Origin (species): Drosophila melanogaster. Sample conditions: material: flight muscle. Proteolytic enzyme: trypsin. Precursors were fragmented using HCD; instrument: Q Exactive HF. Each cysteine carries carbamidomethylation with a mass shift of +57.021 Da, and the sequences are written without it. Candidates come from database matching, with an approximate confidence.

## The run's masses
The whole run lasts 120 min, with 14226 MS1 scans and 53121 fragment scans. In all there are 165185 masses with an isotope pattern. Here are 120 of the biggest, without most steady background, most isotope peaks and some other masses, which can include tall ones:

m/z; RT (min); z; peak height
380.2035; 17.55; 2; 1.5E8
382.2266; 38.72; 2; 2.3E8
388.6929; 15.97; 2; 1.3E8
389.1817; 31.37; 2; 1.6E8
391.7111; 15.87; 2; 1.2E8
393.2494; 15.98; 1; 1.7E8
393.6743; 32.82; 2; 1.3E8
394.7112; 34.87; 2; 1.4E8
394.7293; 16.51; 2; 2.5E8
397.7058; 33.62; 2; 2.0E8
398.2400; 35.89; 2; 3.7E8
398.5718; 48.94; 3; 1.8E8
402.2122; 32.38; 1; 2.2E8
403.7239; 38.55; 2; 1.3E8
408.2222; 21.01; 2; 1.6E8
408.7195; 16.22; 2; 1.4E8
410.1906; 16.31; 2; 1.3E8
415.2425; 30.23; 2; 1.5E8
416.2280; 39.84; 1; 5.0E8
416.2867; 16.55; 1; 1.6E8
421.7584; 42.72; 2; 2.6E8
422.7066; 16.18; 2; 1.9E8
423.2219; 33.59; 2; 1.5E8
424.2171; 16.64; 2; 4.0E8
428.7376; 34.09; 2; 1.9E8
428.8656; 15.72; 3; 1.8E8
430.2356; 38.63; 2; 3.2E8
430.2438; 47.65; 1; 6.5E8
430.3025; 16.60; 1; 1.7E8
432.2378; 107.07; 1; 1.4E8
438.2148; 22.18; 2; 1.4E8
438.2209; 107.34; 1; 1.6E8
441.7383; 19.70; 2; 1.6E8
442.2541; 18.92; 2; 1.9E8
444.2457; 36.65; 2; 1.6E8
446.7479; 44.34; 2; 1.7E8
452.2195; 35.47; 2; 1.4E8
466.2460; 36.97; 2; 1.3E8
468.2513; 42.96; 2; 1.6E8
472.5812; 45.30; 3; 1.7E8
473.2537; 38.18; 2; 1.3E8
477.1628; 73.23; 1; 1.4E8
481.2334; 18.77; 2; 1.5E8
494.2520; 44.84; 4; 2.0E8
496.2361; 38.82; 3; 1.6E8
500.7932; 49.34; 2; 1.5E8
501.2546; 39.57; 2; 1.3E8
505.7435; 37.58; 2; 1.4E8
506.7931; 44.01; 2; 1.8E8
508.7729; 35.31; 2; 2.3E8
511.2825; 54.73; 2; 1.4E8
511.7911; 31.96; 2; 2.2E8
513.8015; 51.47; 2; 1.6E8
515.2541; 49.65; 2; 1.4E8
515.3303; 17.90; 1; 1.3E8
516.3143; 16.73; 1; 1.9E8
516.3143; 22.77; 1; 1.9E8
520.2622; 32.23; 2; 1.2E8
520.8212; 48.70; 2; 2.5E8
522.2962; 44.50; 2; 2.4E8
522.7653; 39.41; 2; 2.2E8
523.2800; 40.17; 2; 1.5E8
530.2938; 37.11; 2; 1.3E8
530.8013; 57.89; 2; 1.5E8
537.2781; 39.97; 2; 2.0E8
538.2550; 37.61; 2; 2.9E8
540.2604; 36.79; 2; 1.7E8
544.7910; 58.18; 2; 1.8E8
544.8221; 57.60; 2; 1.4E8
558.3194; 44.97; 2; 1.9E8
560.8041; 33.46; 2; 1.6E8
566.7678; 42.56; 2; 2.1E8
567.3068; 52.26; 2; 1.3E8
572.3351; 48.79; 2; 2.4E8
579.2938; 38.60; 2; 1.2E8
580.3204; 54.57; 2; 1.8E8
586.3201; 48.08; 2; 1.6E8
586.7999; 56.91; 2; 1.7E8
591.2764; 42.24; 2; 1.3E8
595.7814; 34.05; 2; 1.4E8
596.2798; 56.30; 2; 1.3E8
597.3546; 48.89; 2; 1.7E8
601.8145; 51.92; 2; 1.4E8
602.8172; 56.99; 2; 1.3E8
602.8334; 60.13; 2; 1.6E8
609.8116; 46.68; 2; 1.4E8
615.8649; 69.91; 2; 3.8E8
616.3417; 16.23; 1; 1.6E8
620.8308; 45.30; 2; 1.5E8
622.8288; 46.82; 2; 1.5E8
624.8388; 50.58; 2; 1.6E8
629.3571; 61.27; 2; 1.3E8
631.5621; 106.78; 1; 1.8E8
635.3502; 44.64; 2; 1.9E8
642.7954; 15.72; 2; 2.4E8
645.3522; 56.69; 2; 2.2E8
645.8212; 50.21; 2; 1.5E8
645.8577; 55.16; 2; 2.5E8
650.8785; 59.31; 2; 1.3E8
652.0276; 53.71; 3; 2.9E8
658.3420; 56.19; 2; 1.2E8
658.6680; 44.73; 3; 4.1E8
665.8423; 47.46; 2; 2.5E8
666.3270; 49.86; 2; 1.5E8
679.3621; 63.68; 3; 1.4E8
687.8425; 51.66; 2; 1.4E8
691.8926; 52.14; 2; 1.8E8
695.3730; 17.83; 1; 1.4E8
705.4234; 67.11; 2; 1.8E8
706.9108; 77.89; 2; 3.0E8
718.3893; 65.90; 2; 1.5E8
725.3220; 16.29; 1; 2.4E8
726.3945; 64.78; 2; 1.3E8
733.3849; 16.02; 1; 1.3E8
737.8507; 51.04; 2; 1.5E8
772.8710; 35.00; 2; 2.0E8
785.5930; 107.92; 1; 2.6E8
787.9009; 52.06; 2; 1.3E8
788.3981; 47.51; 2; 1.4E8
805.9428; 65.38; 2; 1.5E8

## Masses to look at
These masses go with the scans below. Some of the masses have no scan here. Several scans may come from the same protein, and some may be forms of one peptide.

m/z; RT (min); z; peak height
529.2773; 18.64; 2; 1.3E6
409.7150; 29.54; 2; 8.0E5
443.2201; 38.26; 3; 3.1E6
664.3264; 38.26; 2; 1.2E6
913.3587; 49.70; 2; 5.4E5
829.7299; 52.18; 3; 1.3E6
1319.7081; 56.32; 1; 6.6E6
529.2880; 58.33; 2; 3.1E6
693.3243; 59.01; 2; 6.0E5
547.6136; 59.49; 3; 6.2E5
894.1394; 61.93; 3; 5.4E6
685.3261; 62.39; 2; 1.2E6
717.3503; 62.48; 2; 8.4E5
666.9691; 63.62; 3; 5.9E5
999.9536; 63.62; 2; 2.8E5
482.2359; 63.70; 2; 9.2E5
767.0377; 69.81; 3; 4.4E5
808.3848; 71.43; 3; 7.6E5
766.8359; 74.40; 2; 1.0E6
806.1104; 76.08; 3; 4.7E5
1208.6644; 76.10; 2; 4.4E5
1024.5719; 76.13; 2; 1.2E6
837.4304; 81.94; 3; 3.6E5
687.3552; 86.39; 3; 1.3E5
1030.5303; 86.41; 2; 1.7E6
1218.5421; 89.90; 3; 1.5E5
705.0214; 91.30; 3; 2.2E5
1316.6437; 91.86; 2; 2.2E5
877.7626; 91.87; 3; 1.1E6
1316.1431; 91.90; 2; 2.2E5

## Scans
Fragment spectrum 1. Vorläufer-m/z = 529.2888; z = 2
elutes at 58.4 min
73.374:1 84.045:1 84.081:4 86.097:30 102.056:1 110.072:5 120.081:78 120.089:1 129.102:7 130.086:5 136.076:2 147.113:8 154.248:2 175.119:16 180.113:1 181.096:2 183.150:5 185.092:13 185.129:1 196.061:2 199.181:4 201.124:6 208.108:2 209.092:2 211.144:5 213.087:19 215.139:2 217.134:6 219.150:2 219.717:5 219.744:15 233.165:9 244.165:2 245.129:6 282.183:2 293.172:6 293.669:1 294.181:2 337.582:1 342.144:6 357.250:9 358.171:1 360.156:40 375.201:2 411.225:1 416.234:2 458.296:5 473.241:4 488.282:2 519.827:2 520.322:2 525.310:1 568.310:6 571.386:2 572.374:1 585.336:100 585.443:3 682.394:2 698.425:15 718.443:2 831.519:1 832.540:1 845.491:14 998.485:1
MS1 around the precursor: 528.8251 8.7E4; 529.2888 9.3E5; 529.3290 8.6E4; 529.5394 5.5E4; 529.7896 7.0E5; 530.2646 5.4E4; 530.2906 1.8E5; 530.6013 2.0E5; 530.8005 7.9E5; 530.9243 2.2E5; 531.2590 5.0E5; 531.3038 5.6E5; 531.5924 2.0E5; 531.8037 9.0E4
Explained peaks:
  84.045 imm(E-H2O)
  86.097 imm(L/I)
  102.056 imm(E)
  120.081 imm(F)
  175.119 y1
  183.150 int. LP-CO
  185.092 a2
  185.129 int. LA
  211.144 int. LP
  213.087 b2
  217.134 int. PF-CO
  245.129 int. PF
  282.183 int. PLA
  293.172 y5++
  342.144 b3-H2O
  358.171 y3-NH3
  360.156 b3
  375.201 y3
  411.225 int. PLAE
  473.241 b4
  488.282 y4
  568.310 y5-NH3
  585.336 y5
  698.425 y6
  845.491 y7
Peptide: DPFLPLAER
Chance of being right: 99%
Alternative assignments: none in contention

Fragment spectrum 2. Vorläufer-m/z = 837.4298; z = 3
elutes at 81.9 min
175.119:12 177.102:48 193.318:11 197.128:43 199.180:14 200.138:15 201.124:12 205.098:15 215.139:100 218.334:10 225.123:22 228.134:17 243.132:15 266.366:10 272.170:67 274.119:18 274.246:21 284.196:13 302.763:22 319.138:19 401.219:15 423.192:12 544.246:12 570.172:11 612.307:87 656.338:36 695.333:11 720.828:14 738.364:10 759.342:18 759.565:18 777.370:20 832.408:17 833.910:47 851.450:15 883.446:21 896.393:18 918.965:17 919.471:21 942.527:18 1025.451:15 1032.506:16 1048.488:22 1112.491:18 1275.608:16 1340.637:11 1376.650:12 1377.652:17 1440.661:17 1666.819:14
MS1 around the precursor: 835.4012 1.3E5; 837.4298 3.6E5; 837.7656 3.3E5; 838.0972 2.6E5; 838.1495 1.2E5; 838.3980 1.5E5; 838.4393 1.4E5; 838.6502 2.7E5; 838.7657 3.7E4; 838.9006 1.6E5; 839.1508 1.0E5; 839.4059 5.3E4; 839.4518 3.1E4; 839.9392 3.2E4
Explained peaks:
  175.119 y1
  177.102 int. GF-CO
  200.138 int. NL-CO
  201.124 int. LS
  205.098 int. GF
  215.139 a2
  225.123 b2-H2O
  228.134 int. NL
  243.132 b2
  272.170 y2
  284.196 int. LAV
  319.138 int. GFN
  401.219 y3
  544.246 b5-NH3
  612.307 y5
  656.338 b6-H2O
  720.828 y12++
  759.342 y6
  777.370 y13++
  832.408 y7-CH4SO
  833.910 y14++
  851.450 y15-CH4SO++
  883.446 y15++
  896.393 y7
  918.965 y16++
  919.471 y16++ iso1
  1025.451 y8
  1112.491 y9
  1275.608 y11-CH4SO
  1376.650 y12-CH4SO
  1377.652 y12-CH4SO iso1
  1440.661 y12
  1666.819 y14
Peptide: EIGFNLAVLLTNLSEHM[Oxidation]PNEPR
Chance of being right: 99%
Alternative assignments: none in contention

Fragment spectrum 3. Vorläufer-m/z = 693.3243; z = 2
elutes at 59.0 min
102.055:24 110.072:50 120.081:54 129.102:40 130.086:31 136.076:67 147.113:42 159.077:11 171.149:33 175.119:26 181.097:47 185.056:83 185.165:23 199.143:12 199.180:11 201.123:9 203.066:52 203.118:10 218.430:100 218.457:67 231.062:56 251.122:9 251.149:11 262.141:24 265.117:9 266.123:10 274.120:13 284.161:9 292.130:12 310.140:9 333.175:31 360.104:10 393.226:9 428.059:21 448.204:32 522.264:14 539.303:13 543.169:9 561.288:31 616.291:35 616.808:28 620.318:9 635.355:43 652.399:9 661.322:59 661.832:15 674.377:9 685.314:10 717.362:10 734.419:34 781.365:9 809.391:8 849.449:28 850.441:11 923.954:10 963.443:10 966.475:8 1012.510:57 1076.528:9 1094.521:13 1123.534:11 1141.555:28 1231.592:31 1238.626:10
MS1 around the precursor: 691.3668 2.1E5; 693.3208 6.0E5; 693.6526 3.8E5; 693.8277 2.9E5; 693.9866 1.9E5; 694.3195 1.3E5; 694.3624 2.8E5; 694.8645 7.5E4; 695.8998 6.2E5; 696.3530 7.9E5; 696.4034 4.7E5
Explained peaks:
  102.055 imm(E)
  120.081 imm(F)
  136.076 imm(Y)
  175.119 y1
  181.097 b2-CH4SO
  310.140 b3-CH4SO
  393.226 y3
  522.264 y4
  635.355 y5
  661.322 precursor-CH4SO++
  734.419 y6
  849.449 y7
  1012.510 y8
  1123.534 y9-H2O
  1141.555 y9
  1238.626 y10
Peptide: M[Oxidation]PEYDVIEFAR
Chance of being right: 99%
Alternative assignments: none in contention
Likely interfering peptide: DDETCLIHQEYLLDADK, 3+, precursor 693.32. Ions: y1 147.113, b2 231.062, y2 262.141, y3 333.175, b3 360.104, y4 448.204, y5 561.288, y6 674.377, y8 966.475, y10 1231.592

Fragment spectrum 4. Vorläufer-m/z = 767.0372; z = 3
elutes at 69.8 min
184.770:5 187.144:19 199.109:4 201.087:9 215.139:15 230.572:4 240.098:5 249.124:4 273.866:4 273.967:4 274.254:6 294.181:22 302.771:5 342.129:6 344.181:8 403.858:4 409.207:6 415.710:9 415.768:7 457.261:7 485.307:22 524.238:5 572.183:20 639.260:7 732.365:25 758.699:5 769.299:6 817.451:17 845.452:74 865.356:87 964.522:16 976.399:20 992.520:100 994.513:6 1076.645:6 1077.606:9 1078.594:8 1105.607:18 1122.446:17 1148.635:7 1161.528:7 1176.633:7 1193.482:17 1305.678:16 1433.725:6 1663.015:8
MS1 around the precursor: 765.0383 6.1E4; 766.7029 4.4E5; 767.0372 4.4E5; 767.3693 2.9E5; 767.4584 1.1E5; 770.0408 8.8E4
Explained peaks:
  201.087 int. AE
  294.181 y2
  342.129 int. PED
  409.207 y3
  524.238 y4
  572.183 int. PEDDD
  639.260 y5
  732.365 b6
  817.451 a7
  845.452 b7
  865.356 y7
  964.522 a8
  976.399 y8-NH3
  992.520 b8
  1077.606 a9
  1105.607 b9
  1122.446 y9
  1148.635 a10
  1176.633 b10
  1193.482 y10
  1305.678 b11
  1433.725 b12
Peptide: RLEFEGLFIAEQPEDDDFK as its M+1 isotope
Chance of being right: 99%
Alternative assignments: none in contention

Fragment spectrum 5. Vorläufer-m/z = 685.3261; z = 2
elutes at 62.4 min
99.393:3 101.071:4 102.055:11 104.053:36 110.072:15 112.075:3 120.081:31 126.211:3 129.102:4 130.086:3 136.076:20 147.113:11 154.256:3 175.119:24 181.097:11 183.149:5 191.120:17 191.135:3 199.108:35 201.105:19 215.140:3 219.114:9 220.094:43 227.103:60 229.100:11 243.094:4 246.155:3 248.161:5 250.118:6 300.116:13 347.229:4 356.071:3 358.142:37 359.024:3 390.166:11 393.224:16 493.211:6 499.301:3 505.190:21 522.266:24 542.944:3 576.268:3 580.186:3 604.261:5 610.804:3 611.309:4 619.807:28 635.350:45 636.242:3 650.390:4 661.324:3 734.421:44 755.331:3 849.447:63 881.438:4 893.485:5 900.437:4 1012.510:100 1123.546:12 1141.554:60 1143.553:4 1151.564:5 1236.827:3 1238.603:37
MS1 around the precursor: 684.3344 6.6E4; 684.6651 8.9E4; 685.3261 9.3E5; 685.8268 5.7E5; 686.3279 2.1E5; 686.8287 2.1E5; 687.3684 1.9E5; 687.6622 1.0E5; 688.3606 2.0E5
Relative to scan 3, the neutral mass is about 16.00 Da lighter. Recurring here: scan 3's y3, y4, y5, y6, y7, y8, y9 and y10.
Explained peaks:
  102.055 imm(E)
  104.053 imm(M)
  120.081 imm(F)
  136.076 imm(Y)
  175.119 y1
  191.120 int. FA-CO
  199.108 int. PE-CO
  201.105 a2
  219.114 int. FA
  227.103 int. PE
  229.100 b2
  246.155 y2
  358.142 b3
  390.166 int. PEY
  393.224 y3
  505.190 int. PEYD
  522.266 y4
  604.261 int. PEYDV
  610.804 y10-H2O++
  611.309 y10-H2O++ iso1
  619.807 y10++
  635.350 y5
  734.421 y6
  849.447 y7
  1012.510 y8
  1123.546 y9-H2O
  1141.554 y9
  1238.603 y10
Peptide: MPEYDVIEFAR
Chance of being right: 99%
Alternative assignments: none in contention

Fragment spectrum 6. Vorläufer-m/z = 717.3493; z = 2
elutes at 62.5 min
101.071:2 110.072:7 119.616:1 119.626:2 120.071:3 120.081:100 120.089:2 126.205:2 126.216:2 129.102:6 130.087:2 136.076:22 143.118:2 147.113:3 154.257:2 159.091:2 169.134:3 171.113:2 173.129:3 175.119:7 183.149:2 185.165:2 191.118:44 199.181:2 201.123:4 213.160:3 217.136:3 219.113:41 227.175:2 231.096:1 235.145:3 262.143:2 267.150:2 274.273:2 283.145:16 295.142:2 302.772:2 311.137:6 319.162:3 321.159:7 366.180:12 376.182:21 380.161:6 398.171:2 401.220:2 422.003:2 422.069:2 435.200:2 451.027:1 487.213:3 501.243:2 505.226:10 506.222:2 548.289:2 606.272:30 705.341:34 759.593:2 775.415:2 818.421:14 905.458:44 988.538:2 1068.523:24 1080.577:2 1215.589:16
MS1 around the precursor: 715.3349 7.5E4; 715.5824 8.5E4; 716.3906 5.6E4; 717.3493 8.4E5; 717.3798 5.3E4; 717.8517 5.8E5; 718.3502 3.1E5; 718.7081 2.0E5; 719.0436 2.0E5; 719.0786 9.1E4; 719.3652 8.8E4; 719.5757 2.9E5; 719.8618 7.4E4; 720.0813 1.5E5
Explained peaks:
  120.081 imm(F)
  129.102 y1-H2O
  130.087 y1-NH3
  136.076 imm(Y)
  147.113 y1
  173.129 int. SI-CO
  185.165 int. IV-CO
  191.118 a2
  201.123 int. SI
  213.160 int. IV
  219.113 b2
  231.096 int. TE
  262.143 y2
  267.150 int. FF-CO
  283.145 int. FY-CO
  295.142 int. FF
  311.137 int. FY
  319.162 y3
  366.180 b3
  376.182 y4
  380.161 int. FYS-H2O
  398.171 int. FYS
  487.213 y5-H2O
  505.226 y5
  606.272 y6
  705.341 y7
  818.421 y8
  905.458 y9
  1068.523 y10
  1215.589 y11
Peptide: AFFYSIVTEGGDK
Chance of being right: 99%
Alternative assignments: none in contention

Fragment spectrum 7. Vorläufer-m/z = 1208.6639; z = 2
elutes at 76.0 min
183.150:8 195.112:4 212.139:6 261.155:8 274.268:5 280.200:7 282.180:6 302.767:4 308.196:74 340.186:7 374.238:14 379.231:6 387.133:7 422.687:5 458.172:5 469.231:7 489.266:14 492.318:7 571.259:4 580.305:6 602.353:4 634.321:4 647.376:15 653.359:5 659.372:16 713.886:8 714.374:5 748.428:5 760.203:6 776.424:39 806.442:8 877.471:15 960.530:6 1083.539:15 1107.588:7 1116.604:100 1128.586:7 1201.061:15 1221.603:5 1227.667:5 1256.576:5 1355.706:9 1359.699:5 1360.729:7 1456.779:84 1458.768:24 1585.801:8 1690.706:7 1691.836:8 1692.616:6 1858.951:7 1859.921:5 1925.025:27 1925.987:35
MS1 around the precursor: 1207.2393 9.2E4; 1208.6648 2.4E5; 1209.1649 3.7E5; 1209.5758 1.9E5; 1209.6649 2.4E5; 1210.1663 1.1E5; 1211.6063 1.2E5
Explained peaks:
  195.112 int. PP
  261.155 y2
  282.180 b3
  308.196 int. LPP
  340.186 int. PLE
  374.238 y3
  379.231 b4
  469.231 int. PLEE
  489.266 y4
  492.318 b5
  580.305 int. PPGTVQ
  602.353 y5
  647.376 int. PPLPLE
  659.372 y6
  806.442 y7
  877.471 y8
  960.530 b9
  1107.588 y21-H2O++
  1116.604 y21++
  1456.779 y14
  1585.801 y15
  1925.025 y18
Peptide: ALPPLPLEEPPGTVQAFGLDINK
Chance of being right: 99%
Alternative assignments: none in contention

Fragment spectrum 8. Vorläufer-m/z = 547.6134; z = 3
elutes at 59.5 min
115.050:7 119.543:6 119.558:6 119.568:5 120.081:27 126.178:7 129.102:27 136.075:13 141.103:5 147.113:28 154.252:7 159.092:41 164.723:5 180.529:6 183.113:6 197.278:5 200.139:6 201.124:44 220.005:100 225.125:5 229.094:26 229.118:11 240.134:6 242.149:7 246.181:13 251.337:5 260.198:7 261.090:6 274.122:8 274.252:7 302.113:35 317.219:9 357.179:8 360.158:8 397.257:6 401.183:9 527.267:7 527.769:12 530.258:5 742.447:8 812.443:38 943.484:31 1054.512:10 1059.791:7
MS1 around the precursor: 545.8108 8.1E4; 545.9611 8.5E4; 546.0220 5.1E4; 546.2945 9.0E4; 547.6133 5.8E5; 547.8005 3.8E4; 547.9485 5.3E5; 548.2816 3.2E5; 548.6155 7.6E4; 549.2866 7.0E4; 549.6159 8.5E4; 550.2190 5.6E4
Explained peaks:
  115.050 b2
  129.102 y1-H2O
  147.113 y1
  229.094 b3
  260.198 y2
  357.179 int. DIQ
  397.257 y3
  812.443 y7
  943.484 y8
  1054.512 y9-NH3
Peptide: GGNIDIQMGMLNHLK
Chance of being right: 99%
Alternative assignments: none in contention

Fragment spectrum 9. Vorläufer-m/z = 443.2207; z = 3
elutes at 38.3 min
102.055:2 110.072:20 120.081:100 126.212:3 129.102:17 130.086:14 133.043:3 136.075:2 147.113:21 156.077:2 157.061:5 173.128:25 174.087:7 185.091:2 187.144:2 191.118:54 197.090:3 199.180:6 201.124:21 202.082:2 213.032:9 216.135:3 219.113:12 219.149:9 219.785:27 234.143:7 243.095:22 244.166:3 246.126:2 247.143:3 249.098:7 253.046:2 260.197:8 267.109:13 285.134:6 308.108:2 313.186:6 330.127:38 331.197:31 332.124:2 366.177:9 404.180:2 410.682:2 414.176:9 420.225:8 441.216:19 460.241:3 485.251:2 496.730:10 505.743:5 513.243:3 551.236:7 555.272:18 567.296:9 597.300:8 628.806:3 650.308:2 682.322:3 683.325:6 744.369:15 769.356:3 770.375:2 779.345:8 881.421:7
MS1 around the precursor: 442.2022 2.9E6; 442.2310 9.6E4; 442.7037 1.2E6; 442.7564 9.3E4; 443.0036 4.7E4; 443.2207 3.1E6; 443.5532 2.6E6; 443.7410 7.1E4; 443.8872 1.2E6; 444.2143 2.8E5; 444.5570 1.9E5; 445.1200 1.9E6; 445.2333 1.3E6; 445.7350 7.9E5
Explained peaks:
  102.055 imm(E)
  110.072 imm(H)
  120.081 imm(F)
  129.102 y1-H2O
  130.086 y1-NH3
  147.113 y1
  185.091 int. PS
  191.118 a2
  216.135 y2-H2O
  219.113 b2
  219.149 int. FV-CO
  234.143 y2
  247.143 int. FV
  249.098 int. EH-H2O
  267.109 int. EH
  285.134 int. HF
  313.186 y3-H2O
  331.197 y3
  366.177 b6++
  414.176 int. EHF
  441.216 y7++
  460.241 y4
  496.730 y8-H2O++
  505.743 y8++
  513.243 int. FVEH
  551.236 int. EHFH
  555.272 y9++
  597.300 y5
  628.806 y10++
  744.369 y6
  881.421 y7
Peptide: AFVEHFHEPSK
Chance of being right: 99%
Alternative assignments: none in contention
Likely interfering peptide: NSDFCIK, 2+, precursor 442.20. Ions: b2 202.082, y2 260.197, y3 420.225, y4 567.296, y5 682.322, y6 769.356

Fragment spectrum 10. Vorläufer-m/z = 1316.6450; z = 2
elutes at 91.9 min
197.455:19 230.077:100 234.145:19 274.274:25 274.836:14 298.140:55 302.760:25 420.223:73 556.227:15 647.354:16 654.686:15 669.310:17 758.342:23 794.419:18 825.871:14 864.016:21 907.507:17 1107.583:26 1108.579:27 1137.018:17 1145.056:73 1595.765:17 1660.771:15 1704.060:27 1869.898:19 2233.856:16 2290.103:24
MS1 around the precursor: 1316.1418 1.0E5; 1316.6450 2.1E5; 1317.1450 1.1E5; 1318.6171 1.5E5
Explained peaks:
  230.077 b2
  234.145 y2
  298.140 int. PEA
  420.223 y3
  556.227 int. PEAEE
  647.354 y5
  669.310 int. PEAEEL
  794.419 y6
  907.507 y7
  1107.583 y9
  1108.579 y9 iso1
  1145.056 y19++
Peptide: DNIPEAEELYNHVAEIFNIWSK as its M+1 isotope
Chance of being right: 90%
Alternative assignments: none in contention

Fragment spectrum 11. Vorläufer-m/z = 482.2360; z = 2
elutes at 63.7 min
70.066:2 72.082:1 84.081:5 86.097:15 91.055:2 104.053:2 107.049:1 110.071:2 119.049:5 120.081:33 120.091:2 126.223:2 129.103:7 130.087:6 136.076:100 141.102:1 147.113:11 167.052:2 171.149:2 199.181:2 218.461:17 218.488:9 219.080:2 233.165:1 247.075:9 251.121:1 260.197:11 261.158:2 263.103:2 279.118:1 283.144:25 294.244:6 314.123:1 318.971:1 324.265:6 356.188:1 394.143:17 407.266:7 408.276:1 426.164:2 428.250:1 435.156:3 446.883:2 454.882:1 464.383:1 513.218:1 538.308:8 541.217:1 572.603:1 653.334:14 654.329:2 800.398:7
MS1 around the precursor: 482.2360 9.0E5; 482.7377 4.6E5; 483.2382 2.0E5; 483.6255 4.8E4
Explained peaks:
  84.081 imm(K-NH3)
  86.097 imm(L/I)
  104.053 imm(M)
  120.081 imm(F)
  129.103 y1-H2O
  130.087 y1-NH3
  136.076 imm(Y)
  147.113 y1
  219.080 int. DM-CO
  233.165 int. FL-CO
  247.075 int. DM
  251.121 int. MF-CO
  260.197 y2
  261.158 int. FL
  263.103 int. FD
  279.118 int. MF
  283.144 a2
  394.143 int. FDM
  407.266 y3
  426.164 b3
  538.308 y4
  653.334 y5
  800.398 y6
Peptide: YFDMFLK
Chance of being right: 99%
Alternative assignments: none in contention

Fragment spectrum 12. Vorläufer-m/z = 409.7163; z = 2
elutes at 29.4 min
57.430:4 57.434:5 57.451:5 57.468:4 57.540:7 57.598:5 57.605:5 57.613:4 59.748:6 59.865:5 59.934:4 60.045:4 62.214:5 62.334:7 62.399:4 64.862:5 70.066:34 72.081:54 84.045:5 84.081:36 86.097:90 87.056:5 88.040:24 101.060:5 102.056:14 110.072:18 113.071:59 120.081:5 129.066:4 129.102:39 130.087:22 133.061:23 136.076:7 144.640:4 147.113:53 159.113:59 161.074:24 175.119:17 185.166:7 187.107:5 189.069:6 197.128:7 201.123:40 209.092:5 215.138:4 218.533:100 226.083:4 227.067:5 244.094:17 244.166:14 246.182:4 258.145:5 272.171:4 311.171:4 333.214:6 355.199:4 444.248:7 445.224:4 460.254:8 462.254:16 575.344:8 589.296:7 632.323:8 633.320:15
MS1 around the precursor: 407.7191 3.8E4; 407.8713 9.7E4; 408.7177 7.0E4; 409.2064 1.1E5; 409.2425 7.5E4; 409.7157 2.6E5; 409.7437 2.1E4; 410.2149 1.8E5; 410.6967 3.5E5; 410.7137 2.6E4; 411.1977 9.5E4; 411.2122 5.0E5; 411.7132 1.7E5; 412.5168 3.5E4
Explained peaks:
  60.045 imm(S)
  72.081 imm(V)
  84.045 imm(E-H2O)
  84.081 imm(K-NH3)
  86.097 imm(L/I)
  88.040 a1
  102.056 imm(E)
  129.102 y1-H2O
  130.087 y1-NH3
  147.113 y1
  226.083 b2-H2O
  227.067 b2-NH3
  244.094 b2
  246.182 y2
  333.214 y3
  444.248 y4-H2O
  462.254 y4
  575.344 y5
Peptide: DQLESVK
Chance of being right: 98%
Alternative assignments: none in contention

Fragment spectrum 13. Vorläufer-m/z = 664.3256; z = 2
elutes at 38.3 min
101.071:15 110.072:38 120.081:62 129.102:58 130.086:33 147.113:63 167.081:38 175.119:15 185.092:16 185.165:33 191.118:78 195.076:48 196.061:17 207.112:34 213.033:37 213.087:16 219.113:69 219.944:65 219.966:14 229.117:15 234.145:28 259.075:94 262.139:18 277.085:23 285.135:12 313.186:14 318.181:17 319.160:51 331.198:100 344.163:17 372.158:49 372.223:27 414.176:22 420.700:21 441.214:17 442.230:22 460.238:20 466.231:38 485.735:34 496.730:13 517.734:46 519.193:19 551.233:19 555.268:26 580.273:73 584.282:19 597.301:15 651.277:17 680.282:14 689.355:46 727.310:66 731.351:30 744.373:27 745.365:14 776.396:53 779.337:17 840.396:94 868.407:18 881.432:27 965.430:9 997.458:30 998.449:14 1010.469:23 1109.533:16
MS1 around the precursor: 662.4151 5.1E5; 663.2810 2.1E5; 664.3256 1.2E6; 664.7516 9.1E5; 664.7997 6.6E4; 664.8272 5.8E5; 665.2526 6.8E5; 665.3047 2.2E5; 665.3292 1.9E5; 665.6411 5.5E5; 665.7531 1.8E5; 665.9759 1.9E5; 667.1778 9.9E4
Same neutral mass as scan 9, at another charge and at about the same time. The peaks in common include scan 9's y2, y3, y4, y5, y6, y7, y7++ and y9++.
Explained peaks:
  110.072 imm(H)
  120.081 imm(F)
  129.102 y1-H2O
  130.086 y1-NH3
  147.113 y1
  167.081 int. PS-H2O
  185.092 int. PS
  191.118 a2
  219.113 b2
  229.117 int. VE
  234.145 y2
  285.135 int. HF
  313.186 y3-H2O
  318.181 b3
  331.198 y3
  414.176 int. EHF
  441.214 y7++
  442.230 y4-H2O
  460.238 y4
  496.730 y8-H2O++
  551.233 int. EHFH
  555.268 y9++
  580.273 y5-NH3
  584.282 b5
  597.301 y5
  731.351 b6
  744.373 y6
  868.407 b7
  881.432 y7
  997.458 b8
  1010.469 y8
  1109.533 y9
Peptide: AFVEHFHEPSK
Chance of being right: 99%
Alternative assignments: none in contention

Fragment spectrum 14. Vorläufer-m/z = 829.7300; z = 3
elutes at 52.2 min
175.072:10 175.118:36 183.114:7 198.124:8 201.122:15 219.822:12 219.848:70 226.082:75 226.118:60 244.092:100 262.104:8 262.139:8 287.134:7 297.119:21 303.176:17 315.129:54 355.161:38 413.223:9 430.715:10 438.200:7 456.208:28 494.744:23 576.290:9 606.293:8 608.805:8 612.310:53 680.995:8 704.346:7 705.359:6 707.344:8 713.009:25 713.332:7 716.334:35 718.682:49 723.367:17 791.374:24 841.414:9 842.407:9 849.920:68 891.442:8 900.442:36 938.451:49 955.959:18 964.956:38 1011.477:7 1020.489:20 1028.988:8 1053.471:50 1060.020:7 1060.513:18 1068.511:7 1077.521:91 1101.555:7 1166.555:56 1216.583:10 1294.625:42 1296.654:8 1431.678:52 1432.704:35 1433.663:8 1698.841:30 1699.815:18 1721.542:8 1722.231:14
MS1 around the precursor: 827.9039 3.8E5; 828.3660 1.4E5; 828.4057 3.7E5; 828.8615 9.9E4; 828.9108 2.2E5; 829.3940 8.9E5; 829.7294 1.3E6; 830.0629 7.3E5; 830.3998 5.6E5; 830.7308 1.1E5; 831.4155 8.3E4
Explained peaks:
  175.072 b2
  175.118 y1
  198.124 int. PQ-CO
  226.118 int. PQ
  244.092 b3-H2O
  262.104 b3
  315.129 b4-H2O
  355.161 int. PQE
  413.223 y3
  456.208 int. PQET
  576.290 y4
  704.346 y5
  707.344 y11-H2O++
  716.334 y11++
  791.374 y6
  841.414 y14-NH3++
  849.920 y14++
  891.442 y15-H2O++
  900.442 y15++
  938.451 y7
  955.959 b18++
  964.956 y16++
  1020.489 y17-NH3++
  1028.988 y17++
  1053.471 y8
  1068.511 y18-H2O++
  1077.521 y18++
  1166.555 y9
  1294.625 y10
  1431.678 y11
  1698.841 y14
Peptide: SSSAPQETPAVHQIDFSQYTHR as its M+1 isotope
Chance of being right: 99%
Alternative assignments: none in contention

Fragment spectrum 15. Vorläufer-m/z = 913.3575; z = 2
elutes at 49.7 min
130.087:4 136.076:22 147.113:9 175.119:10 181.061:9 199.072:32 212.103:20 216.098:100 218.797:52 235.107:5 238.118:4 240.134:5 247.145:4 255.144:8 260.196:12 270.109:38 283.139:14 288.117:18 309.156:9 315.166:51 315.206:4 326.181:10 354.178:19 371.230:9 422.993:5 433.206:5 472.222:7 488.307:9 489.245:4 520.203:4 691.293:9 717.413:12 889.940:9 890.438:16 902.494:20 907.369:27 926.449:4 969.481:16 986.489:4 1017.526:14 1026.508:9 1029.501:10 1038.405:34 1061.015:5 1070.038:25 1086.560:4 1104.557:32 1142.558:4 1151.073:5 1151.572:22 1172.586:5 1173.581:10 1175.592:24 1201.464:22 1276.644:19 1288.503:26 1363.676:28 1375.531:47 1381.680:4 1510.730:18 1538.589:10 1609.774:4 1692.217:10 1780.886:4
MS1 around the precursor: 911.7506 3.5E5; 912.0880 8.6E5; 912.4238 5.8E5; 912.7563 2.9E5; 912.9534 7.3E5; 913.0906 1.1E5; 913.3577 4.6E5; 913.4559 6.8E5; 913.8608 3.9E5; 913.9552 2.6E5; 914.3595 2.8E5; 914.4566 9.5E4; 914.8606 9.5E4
Explained peaks:
  136.076 imm(Y)
  175.119 y1
  199.072 b2-H2O
  270.109 b3-H2O
  288.117 b3
  433.206 y3
  520.203 b5-H2O
  691.293 y5
  907.369 y7
  1038.405 y8
  1201.464 y9
  1288.503 y10
  1375.531 y11
  1538.589 y12
Peptide: DTAYSSYMSEEEEER
Chance of being right: 99%
Alternative assignments: none in contention
Likely interfering peptide: SQVFSTASDGQTQVEIK, 2+, precursor 912.95. Ions: y1 147.113, b2 216.098, y2 260.196, b3 315.166, y4 488.307, y6 717.413, y8 902.494, y9 1017.526, y10 1104.557, y11 1175.592, y12 1276.644, y13 1363.676, y14 1510.730

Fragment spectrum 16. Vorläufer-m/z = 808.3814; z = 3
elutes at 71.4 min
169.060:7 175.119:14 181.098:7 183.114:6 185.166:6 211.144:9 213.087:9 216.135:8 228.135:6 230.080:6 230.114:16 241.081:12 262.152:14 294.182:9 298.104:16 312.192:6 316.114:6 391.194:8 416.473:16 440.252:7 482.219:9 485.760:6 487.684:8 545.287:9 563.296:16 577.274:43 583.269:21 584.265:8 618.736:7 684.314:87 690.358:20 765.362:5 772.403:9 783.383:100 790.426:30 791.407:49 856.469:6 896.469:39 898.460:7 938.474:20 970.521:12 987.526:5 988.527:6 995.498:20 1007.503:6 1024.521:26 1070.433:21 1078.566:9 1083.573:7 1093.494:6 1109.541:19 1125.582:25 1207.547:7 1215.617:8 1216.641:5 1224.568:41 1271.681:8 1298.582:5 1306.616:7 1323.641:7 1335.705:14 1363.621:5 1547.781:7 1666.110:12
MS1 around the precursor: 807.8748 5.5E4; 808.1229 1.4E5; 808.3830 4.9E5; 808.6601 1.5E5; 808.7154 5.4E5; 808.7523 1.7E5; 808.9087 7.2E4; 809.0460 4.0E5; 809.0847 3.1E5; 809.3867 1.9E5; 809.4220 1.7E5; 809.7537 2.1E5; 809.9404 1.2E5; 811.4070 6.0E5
Explained peaks:
  169.060 b2-H2O
  175.119 y1
  211.144 int. PL
  213.087 int. PD
  216.135 int. SK
  230.114 int. TQ
  294.182 int. PLT-H2O
  298.104 b3-H2O
  312.192 int. PLT
  316.114 b3
  440.252 int. PLTQ
  482.219 y3
  563.296 y9++
  583.269 y4
  684.314 y5
  765.362 y6-H2O
  783.383 y6
  896.469 y7
  1007.503 y8-NH3
  1024.521 y8
  1070.433 b10-H2O
  1125.582 y9
  1298.582 b12
  1335.705 y11
  1547.781 y13
Peptide: EGEETDSKPDPLTQLVTTFCR
Chance of being right: 99%
Alternative assignments: none in contention

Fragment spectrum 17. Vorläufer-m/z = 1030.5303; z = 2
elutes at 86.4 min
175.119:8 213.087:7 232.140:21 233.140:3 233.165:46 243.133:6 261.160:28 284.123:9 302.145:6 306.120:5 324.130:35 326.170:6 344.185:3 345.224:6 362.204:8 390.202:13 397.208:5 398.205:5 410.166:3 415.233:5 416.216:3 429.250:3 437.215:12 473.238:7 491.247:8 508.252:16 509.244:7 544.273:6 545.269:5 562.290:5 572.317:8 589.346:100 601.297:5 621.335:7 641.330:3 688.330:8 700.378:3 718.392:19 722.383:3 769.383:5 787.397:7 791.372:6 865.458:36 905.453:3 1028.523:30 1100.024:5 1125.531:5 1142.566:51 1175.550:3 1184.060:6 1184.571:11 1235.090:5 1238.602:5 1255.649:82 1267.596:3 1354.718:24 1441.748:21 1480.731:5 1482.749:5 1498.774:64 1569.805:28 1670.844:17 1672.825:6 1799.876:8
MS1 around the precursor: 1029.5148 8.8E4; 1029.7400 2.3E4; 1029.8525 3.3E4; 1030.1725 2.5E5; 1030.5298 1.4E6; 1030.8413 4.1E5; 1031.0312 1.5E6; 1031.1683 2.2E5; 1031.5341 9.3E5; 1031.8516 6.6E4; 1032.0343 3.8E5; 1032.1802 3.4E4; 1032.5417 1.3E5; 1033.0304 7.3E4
Explained peaks:
  175.119 y1
  232.140 y2
  233.165 a2
  243.133 int. LE
  261.160 b2
  326.170 int. LET-H2O
  344.185 int. LET
  345.224 y3
  362.204 a3
  390.202 b3
  415.233 int. PFLG
  473.238 b4-H2O
  491.247 b4
  544.273 b5-H2O
  562.290 b5
  572.317 y5-NH3
  589.346 y5
  601.297 b6-H2O
  688.330 b7-H2O
  700.378 y6-H2O
  718.392 y6
  787.397 b8-H2O
  865.458 y7
  1028.523 y8
  1125.531 y9-NH3
  1142.566 y9
  1255.649 y10
  1354.718 y11
  1441.748 y12
  1498.774 y13
  1569.805 y14
  1670.844 y15
Peptide: FLETAGSVLNYFEPFLGR
Chance of being right: 99%
Alternative assignments: none in contention

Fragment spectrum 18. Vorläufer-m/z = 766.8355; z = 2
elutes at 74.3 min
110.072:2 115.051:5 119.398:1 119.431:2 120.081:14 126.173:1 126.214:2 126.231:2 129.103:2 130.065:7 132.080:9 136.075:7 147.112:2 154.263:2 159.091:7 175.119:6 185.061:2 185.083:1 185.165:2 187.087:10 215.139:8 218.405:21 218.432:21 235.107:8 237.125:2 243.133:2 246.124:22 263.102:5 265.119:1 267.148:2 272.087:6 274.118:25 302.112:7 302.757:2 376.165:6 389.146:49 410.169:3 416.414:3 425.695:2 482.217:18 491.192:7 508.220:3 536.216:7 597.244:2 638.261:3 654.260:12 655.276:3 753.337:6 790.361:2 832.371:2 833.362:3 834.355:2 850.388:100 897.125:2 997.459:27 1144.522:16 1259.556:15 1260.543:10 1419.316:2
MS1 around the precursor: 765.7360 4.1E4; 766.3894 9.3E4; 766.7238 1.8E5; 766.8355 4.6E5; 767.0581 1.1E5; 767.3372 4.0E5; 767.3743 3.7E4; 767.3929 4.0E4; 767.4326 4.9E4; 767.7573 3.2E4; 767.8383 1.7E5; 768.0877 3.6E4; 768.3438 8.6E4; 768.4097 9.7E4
Explained peaks:
  120.081 imm(F)
  159.091 imm(W)
  175.119 y1
  235.107 int. DF-CO
  246.124 a2
  263.102 int. DF
  274.118 b2
  302.112 int. WD
  389.146 b3
  410.169 int. DFF
  425.695 y7++
  482.217 y3
  508.220 a4
  536.216 b4
  597.244 y4
  654.260 y5
  753.337 y6
  832.371 y7-H2O
  833.362 y7-NH3
  850.388 y7
  997.459 y8
  1144.522 y9
  1259.556 y10
Peptide: SWDFFPVGDCFR
Chance of being right: 99%
Alternative assignments: none in contention

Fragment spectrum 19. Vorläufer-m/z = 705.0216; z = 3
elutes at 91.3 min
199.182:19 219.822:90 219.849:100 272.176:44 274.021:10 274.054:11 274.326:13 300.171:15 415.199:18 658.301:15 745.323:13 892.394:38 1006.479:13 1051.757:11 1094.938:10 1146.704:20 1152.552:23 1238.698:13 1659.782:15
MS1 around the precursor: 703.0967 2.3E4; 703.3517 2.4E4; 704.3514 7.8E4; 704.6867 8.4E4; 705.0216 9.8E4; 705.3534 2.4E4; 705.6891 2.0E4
Explained peaks:
  272.176 a2
  300.171 b2
  415.199 b3
  658.301 y5
  745.323 y6
  892.394 y7
  1152.552 y9
Peptide: LWDAVGGFLFLFSHMQDK as its M+2 isotope
Chance of being right: 90%
Alternative assignments: none in contention

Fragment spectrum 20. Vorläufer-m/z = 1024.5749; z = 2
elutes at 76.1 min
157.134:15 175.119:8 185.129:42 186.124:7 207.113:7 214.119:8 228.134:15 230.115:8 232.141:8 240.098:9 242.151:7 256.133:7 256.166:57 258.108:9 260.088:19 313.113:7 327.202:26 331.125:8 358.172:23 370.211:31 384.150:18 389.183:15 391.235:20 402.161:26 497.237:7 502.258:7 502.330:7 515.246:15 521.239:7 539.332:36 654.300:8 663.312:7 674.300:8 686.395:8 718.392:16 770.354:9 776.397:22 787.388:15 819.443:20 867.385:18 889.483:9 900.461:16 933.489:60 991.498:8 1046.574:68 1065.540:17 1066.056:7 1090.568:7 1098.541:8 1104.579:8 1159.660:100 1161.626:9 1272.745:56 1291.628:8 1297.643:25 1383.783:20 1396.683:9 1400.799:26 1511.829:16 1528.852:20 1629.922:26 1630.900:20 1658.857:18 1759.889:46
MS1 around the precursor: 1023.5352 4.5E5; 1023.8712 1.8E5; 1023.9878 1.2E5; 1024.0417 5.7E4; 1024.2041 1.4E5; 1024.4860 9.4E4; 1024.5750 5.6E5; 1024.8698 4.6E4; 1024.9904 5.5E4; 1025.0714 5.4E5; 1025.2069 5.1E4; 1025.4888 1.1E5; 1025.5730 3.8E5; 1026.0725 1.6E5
Explained peaks:
  157.134 a2
  185.129 b2
  228.134 int. IN
  230.115 int. TQ
  242.151 int. QI
  256.166 b3
  358.172 int. TQQ
  370.211 int. QQI
  502.258 b5-H2O
  502.330 y4
  521.239 int. YTQQ
  718.392 y6
  776.397 b7
  819.443 y7
  889.483 b8
  933.489 y8
  1046.574 y9
  1159.660 y10
  1272.745 y11
  1383.783 y12-NH3
  1400.799 y12
  1511.829 y13-NH3
  1528.852 y13
  1629.922 y14
  1658.857 b15-NH3
Peptide: IAAYTQQIIINTSEELLK
Chance of being right: 90%
Alternative assignments: none in contention

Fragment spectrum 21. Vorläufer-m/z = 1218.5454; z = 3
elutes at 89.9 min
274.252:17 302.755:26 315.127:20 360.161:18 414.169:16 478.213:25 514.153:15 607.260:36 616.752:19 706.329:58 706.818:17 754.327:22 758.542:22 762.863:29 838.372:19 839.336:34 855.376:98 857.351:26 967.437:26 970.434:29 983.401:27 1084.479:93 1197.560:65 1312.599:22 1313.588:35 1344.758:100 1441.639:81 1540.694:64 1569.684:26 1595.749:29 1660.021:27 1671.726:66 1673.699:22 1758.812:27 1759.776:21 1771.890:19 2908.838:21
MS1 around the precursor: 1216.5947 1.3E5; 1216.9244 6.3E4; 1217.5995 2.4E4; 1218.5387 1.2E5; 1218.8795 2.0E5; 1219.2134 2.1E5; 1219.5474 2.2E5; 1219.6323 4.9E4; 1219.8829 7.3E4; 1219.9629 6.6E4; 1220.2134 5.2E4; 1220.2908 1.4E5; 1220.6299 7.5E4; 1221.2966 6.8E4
Explained peaks:
  360.161 int. EVM
  414.169 b3
  478.213 y4
  607.260 y5
  754.327 y6
  839.336 b6-H2O
  855.376 y7
  857.351 b6
  970.434 b7
  1084.479 y9
  1197.560 y10
  1312.599 y11
  1441.639 y12
  1540.694 y13
  1569.684 b12
  1671.726 y14
Peptide: SYYEQWLQEENVGQEVMVEDLTQTFEDSEK
Chance of being right: 90%
Alternative assignments: none in contention

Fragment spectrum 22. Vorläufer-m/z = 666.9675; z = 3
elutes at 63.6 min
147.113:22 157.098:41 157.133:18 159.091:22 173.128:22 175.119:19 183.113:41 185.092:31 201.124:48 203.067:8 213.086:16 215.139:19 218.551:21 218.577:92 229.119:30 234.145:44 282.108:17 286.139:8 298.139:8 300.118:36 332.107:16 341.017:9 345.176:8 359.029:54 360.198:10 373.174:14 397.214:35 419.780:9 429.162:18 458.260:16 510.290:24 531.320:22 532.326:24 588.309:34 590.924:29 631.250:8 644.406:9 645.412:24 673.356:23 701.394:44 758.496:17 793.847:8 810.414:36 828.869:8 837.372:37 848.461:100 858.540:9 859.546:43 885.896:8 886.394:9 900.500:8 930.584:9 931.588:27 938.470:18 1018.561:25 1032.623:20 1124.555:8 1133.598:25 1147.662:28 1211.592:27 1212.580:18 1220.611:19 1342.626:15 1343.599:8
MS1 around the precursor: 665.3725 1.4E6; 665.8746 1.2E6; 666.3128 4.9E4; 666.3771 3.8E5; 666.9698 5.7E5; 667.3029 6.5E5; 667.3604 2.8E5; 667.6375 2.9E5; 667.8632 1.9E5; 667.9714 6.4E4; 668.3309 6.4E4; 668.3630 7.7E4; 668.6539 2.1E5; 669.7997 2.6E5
Explained peaks:
  147.113 y1
  159.091 imm(W)
  201.124 a2
  229.119 b2
  234.145 y2
  282.108 int. DPS-H2O
  300.118 int. DPS
  332.107 int. SDE
  397.214 y3
  429.162 int. PSDE
  510.290 y4
  673.356 y5
  793.847 y12++
  810.414 y6
  828.869 y13-NH3++
  837.372 y13++
  885.896 y14++
  886.394 y14++ iso1
  938.470 y7
  1124.555 y8
  1211.592 y9
  1342.626 y10
Peptide: LDPSDEMSWQHYLYSK
Chance of being right: 99%
Alternative assignments: none in contention
Likely interfering peptide: LSDGLFLEVANR, 2+, precursor 667.36. Ions: y1 175.119, y3 360.198, b4 373.174, y5 588.309, y6 701.394, y7 848.461, y10 1133.598

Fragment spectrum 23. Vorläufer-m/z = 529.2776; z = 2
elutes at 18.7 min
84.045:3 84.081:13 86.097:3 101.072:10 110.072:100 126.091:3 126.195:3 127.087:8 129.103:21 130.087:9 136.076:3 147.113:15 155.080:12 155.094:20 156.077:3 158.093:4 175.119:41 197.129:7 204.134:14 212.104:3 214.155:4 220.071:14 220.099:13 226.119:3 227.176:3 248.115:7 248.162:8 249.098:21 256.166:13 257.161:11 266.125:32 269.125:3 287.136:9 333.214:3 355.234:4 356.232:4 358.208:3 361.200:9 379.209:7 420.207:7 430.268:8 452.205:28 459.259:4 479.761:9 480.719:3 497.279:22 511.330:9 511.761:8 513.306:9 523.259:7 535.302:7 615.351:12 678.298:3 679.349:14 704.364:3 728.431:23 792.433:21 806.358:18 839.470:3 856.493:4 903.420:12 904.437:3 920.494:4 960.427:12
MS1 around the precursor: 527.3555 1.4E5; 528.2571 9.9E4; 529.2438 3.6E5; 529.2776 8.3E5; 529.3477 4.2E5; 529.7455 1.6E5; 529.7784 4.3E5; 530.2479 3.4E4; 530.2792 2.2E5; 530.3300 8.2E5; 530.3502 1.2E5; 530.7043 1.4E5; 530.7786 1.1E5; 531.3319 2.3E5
Explained peaks:
  84.045 imm(Q-NH3)
  84.081 imm(K-NH3)
  86.097 imm(L/I)
  101.072 imm(Q)
  110.072 imm(H)
  129.103 y1-H2O
  130.087 y1-NH3
  147.113 y1
  248.115 b2-H2O
  248.162 y2
  249.098 b2-NH3
  266.125 b2
  358.208 y3-H2O
  361.200 b3-H2O
  379.209 b3
  459.259 y4-CH4SO
  497.279 precursor-CH4SO++
  523.259 y4
  535.302 b5
  615.351 y6-CH4SO
  679.349 y6
  728.431 y7-CH4SO
  792.433 y7
  856.493 y8-CH4SO
  920.494 y8
Peptide: HQIGVM[Oxidation]QTK
Chance of being right: 99%
Alternative assignments: none in contention

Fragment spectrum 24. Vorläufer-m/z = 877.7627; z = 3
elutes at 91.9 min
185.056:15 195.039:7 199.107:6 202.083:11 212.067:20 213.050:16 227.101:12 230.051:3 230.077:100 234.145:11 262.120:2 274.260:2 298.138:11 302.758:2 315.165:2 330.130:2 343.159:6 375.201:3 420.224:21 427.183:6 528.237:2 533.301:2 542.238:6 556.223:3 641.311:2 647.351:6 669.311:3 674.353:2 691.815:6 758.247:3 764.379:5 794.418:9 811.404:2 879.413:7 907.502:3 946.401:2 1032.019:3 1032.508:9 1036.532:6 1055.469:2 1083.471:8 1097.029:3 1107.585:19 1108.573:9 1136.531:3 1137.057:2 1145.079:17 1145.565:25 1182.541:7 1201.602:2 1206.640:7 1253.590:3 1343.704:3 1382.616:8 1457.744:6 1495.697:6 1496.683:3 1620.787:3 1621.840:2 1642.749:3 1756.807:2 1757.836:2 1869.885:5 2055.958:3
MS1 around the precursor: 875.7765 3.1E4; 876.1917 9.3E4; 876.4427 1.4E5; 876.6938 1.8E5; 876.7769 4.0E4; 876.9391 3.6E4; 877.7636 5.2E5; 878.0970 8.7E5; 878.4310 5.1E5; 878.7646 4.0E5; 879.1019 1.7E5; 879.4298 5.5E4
Explained peaks:
  199.107 int. PE-CO
  202.083 a2
  212.067 b2-H2O
  213.050 b2-NH3
  227.101 int. PE
  230.077 b2
  234.145 y2
  262.120 int. FN
  298.138 int. PEA
  315.165 a3
  330.130 int. EAE
  343.159 b3
  375.201 int. IFN
  420.224 y3
  427.183 int. PEAE
  533.301 y4
  556.223 int. PEAEE
  647.351 y5
  669.311 int. PEAEEL
  794.418 y6
  907.502 y7
  1032.019 y17++
  1036.532 y8
  1107.585 y9
  1136.531 y19-NH3++
  1145.079 y19++
  1201.602 y20++
  1206.640 y10
  1343.704 y11
  1457.744 y12
  1620.787 y13
Peptide: DNIPEAEELYNHVAEIFNIWSK
Chance of being right: 99%
Alternative assignments: none in contention

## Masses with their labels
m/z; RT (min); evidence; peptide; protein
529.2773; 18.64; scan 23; HQIGVM[Oxidation]QTK; RyR
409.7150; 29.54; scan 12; DQLESVK; RyR
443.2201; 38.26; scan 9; AFVEHFHEPSK; RyR
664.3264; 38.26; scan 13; AFVEHFHEPSK; RyR
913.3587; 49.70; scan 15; DTAYSSYMSEEEEER; RyR
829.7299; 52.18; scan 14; SSSAPQETPAVHQIDFSQYTHR as its M+1 isotope; RyR
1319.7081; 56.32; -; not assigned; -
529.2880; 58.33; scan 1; DPFLPLAER; RyR
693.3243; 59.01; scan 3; M[Oxidation]PEYDVIEFAR; RyR
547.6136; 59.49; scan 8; GGNIDIQMGMLNHLK; RyR
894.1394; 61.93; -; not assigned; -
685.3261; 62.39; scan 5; MPEYDVIEFAR; RyR
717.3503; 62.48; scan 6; AFFYSIVTEGGDK; RyR
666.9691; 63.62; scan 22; LDPSDEMSWQHYLYSK; RyR
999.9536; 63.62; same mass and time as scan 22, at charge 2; LDPSDEMSWQHYLYSK; RyR
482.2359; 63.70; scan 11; YFDMFLK; RyR
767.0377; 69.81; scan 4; RLEFEGLFIAEQPEDDDFK as its M+1 isotope; RyR
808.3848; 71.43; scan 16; EGEETDSKPDPLTQLVTTFCR; RyR
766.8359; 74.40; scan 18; SWDFFPVGDCFR; RyR
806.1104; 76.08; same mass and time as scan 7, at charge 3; ALPPLPLEEPPGTVQAFGLDINK; RyR
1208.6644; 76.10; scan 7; ALPPLPLEEPPGTVQAFGLDINK; RyR
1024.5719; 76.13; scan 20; IAAYTQQIIINTSEELLK; RyR
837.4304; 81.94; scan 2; EIGFNLAVLLTNLSEHM[Oxidation]PNEPR; RyR
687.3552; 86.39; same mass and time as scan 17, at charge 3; FLETAGSVLNYFEPFLGR; RyR
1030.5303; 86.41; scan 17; FLETAGSVLNYFEPFLGR; RyR
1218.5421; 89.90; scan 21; SYYEQWLQEENVGQEVMVEDLTQTFEDSEK; RyR
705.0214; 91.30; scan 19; LWDAVGGFLFLFSHMQDK as its M+2 isotope; RyR
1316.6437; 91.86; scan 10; DNIPEAEELYNHVAEIFNIWSK as its M+1 isotope; RyR
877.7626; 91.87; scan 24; DNIPEAEELYNHVAEIFNIWSK; RyR
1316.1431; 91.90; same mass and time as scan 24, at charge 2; DNIPEAEELYNHVAEIFNIWSK; RyR

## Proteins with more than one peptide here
- Scans 1, 2, 3, 4, 5, 6, 7, 8, 9, 10, 11, 12, 13, 14, 15, 16, 17, 18, 19, 20, 21, 22, 23 and 24: 21 peptides of Ryanodine receptor (RyR, Q24498). These scans cover residues 3444-3470, 3535-3556, 3656-3666, 3675-3690, 3785-3814, 3818-3838, 3943-3957, 4115-4132, 4191-4197, 4257-4289, 4293-4310, 4346-4358, 4394-4408, 4439-4447, 4507-4529, 4615-4636, 4771-4789, 5029-5035 and 5102-5113 of its 5127 residues.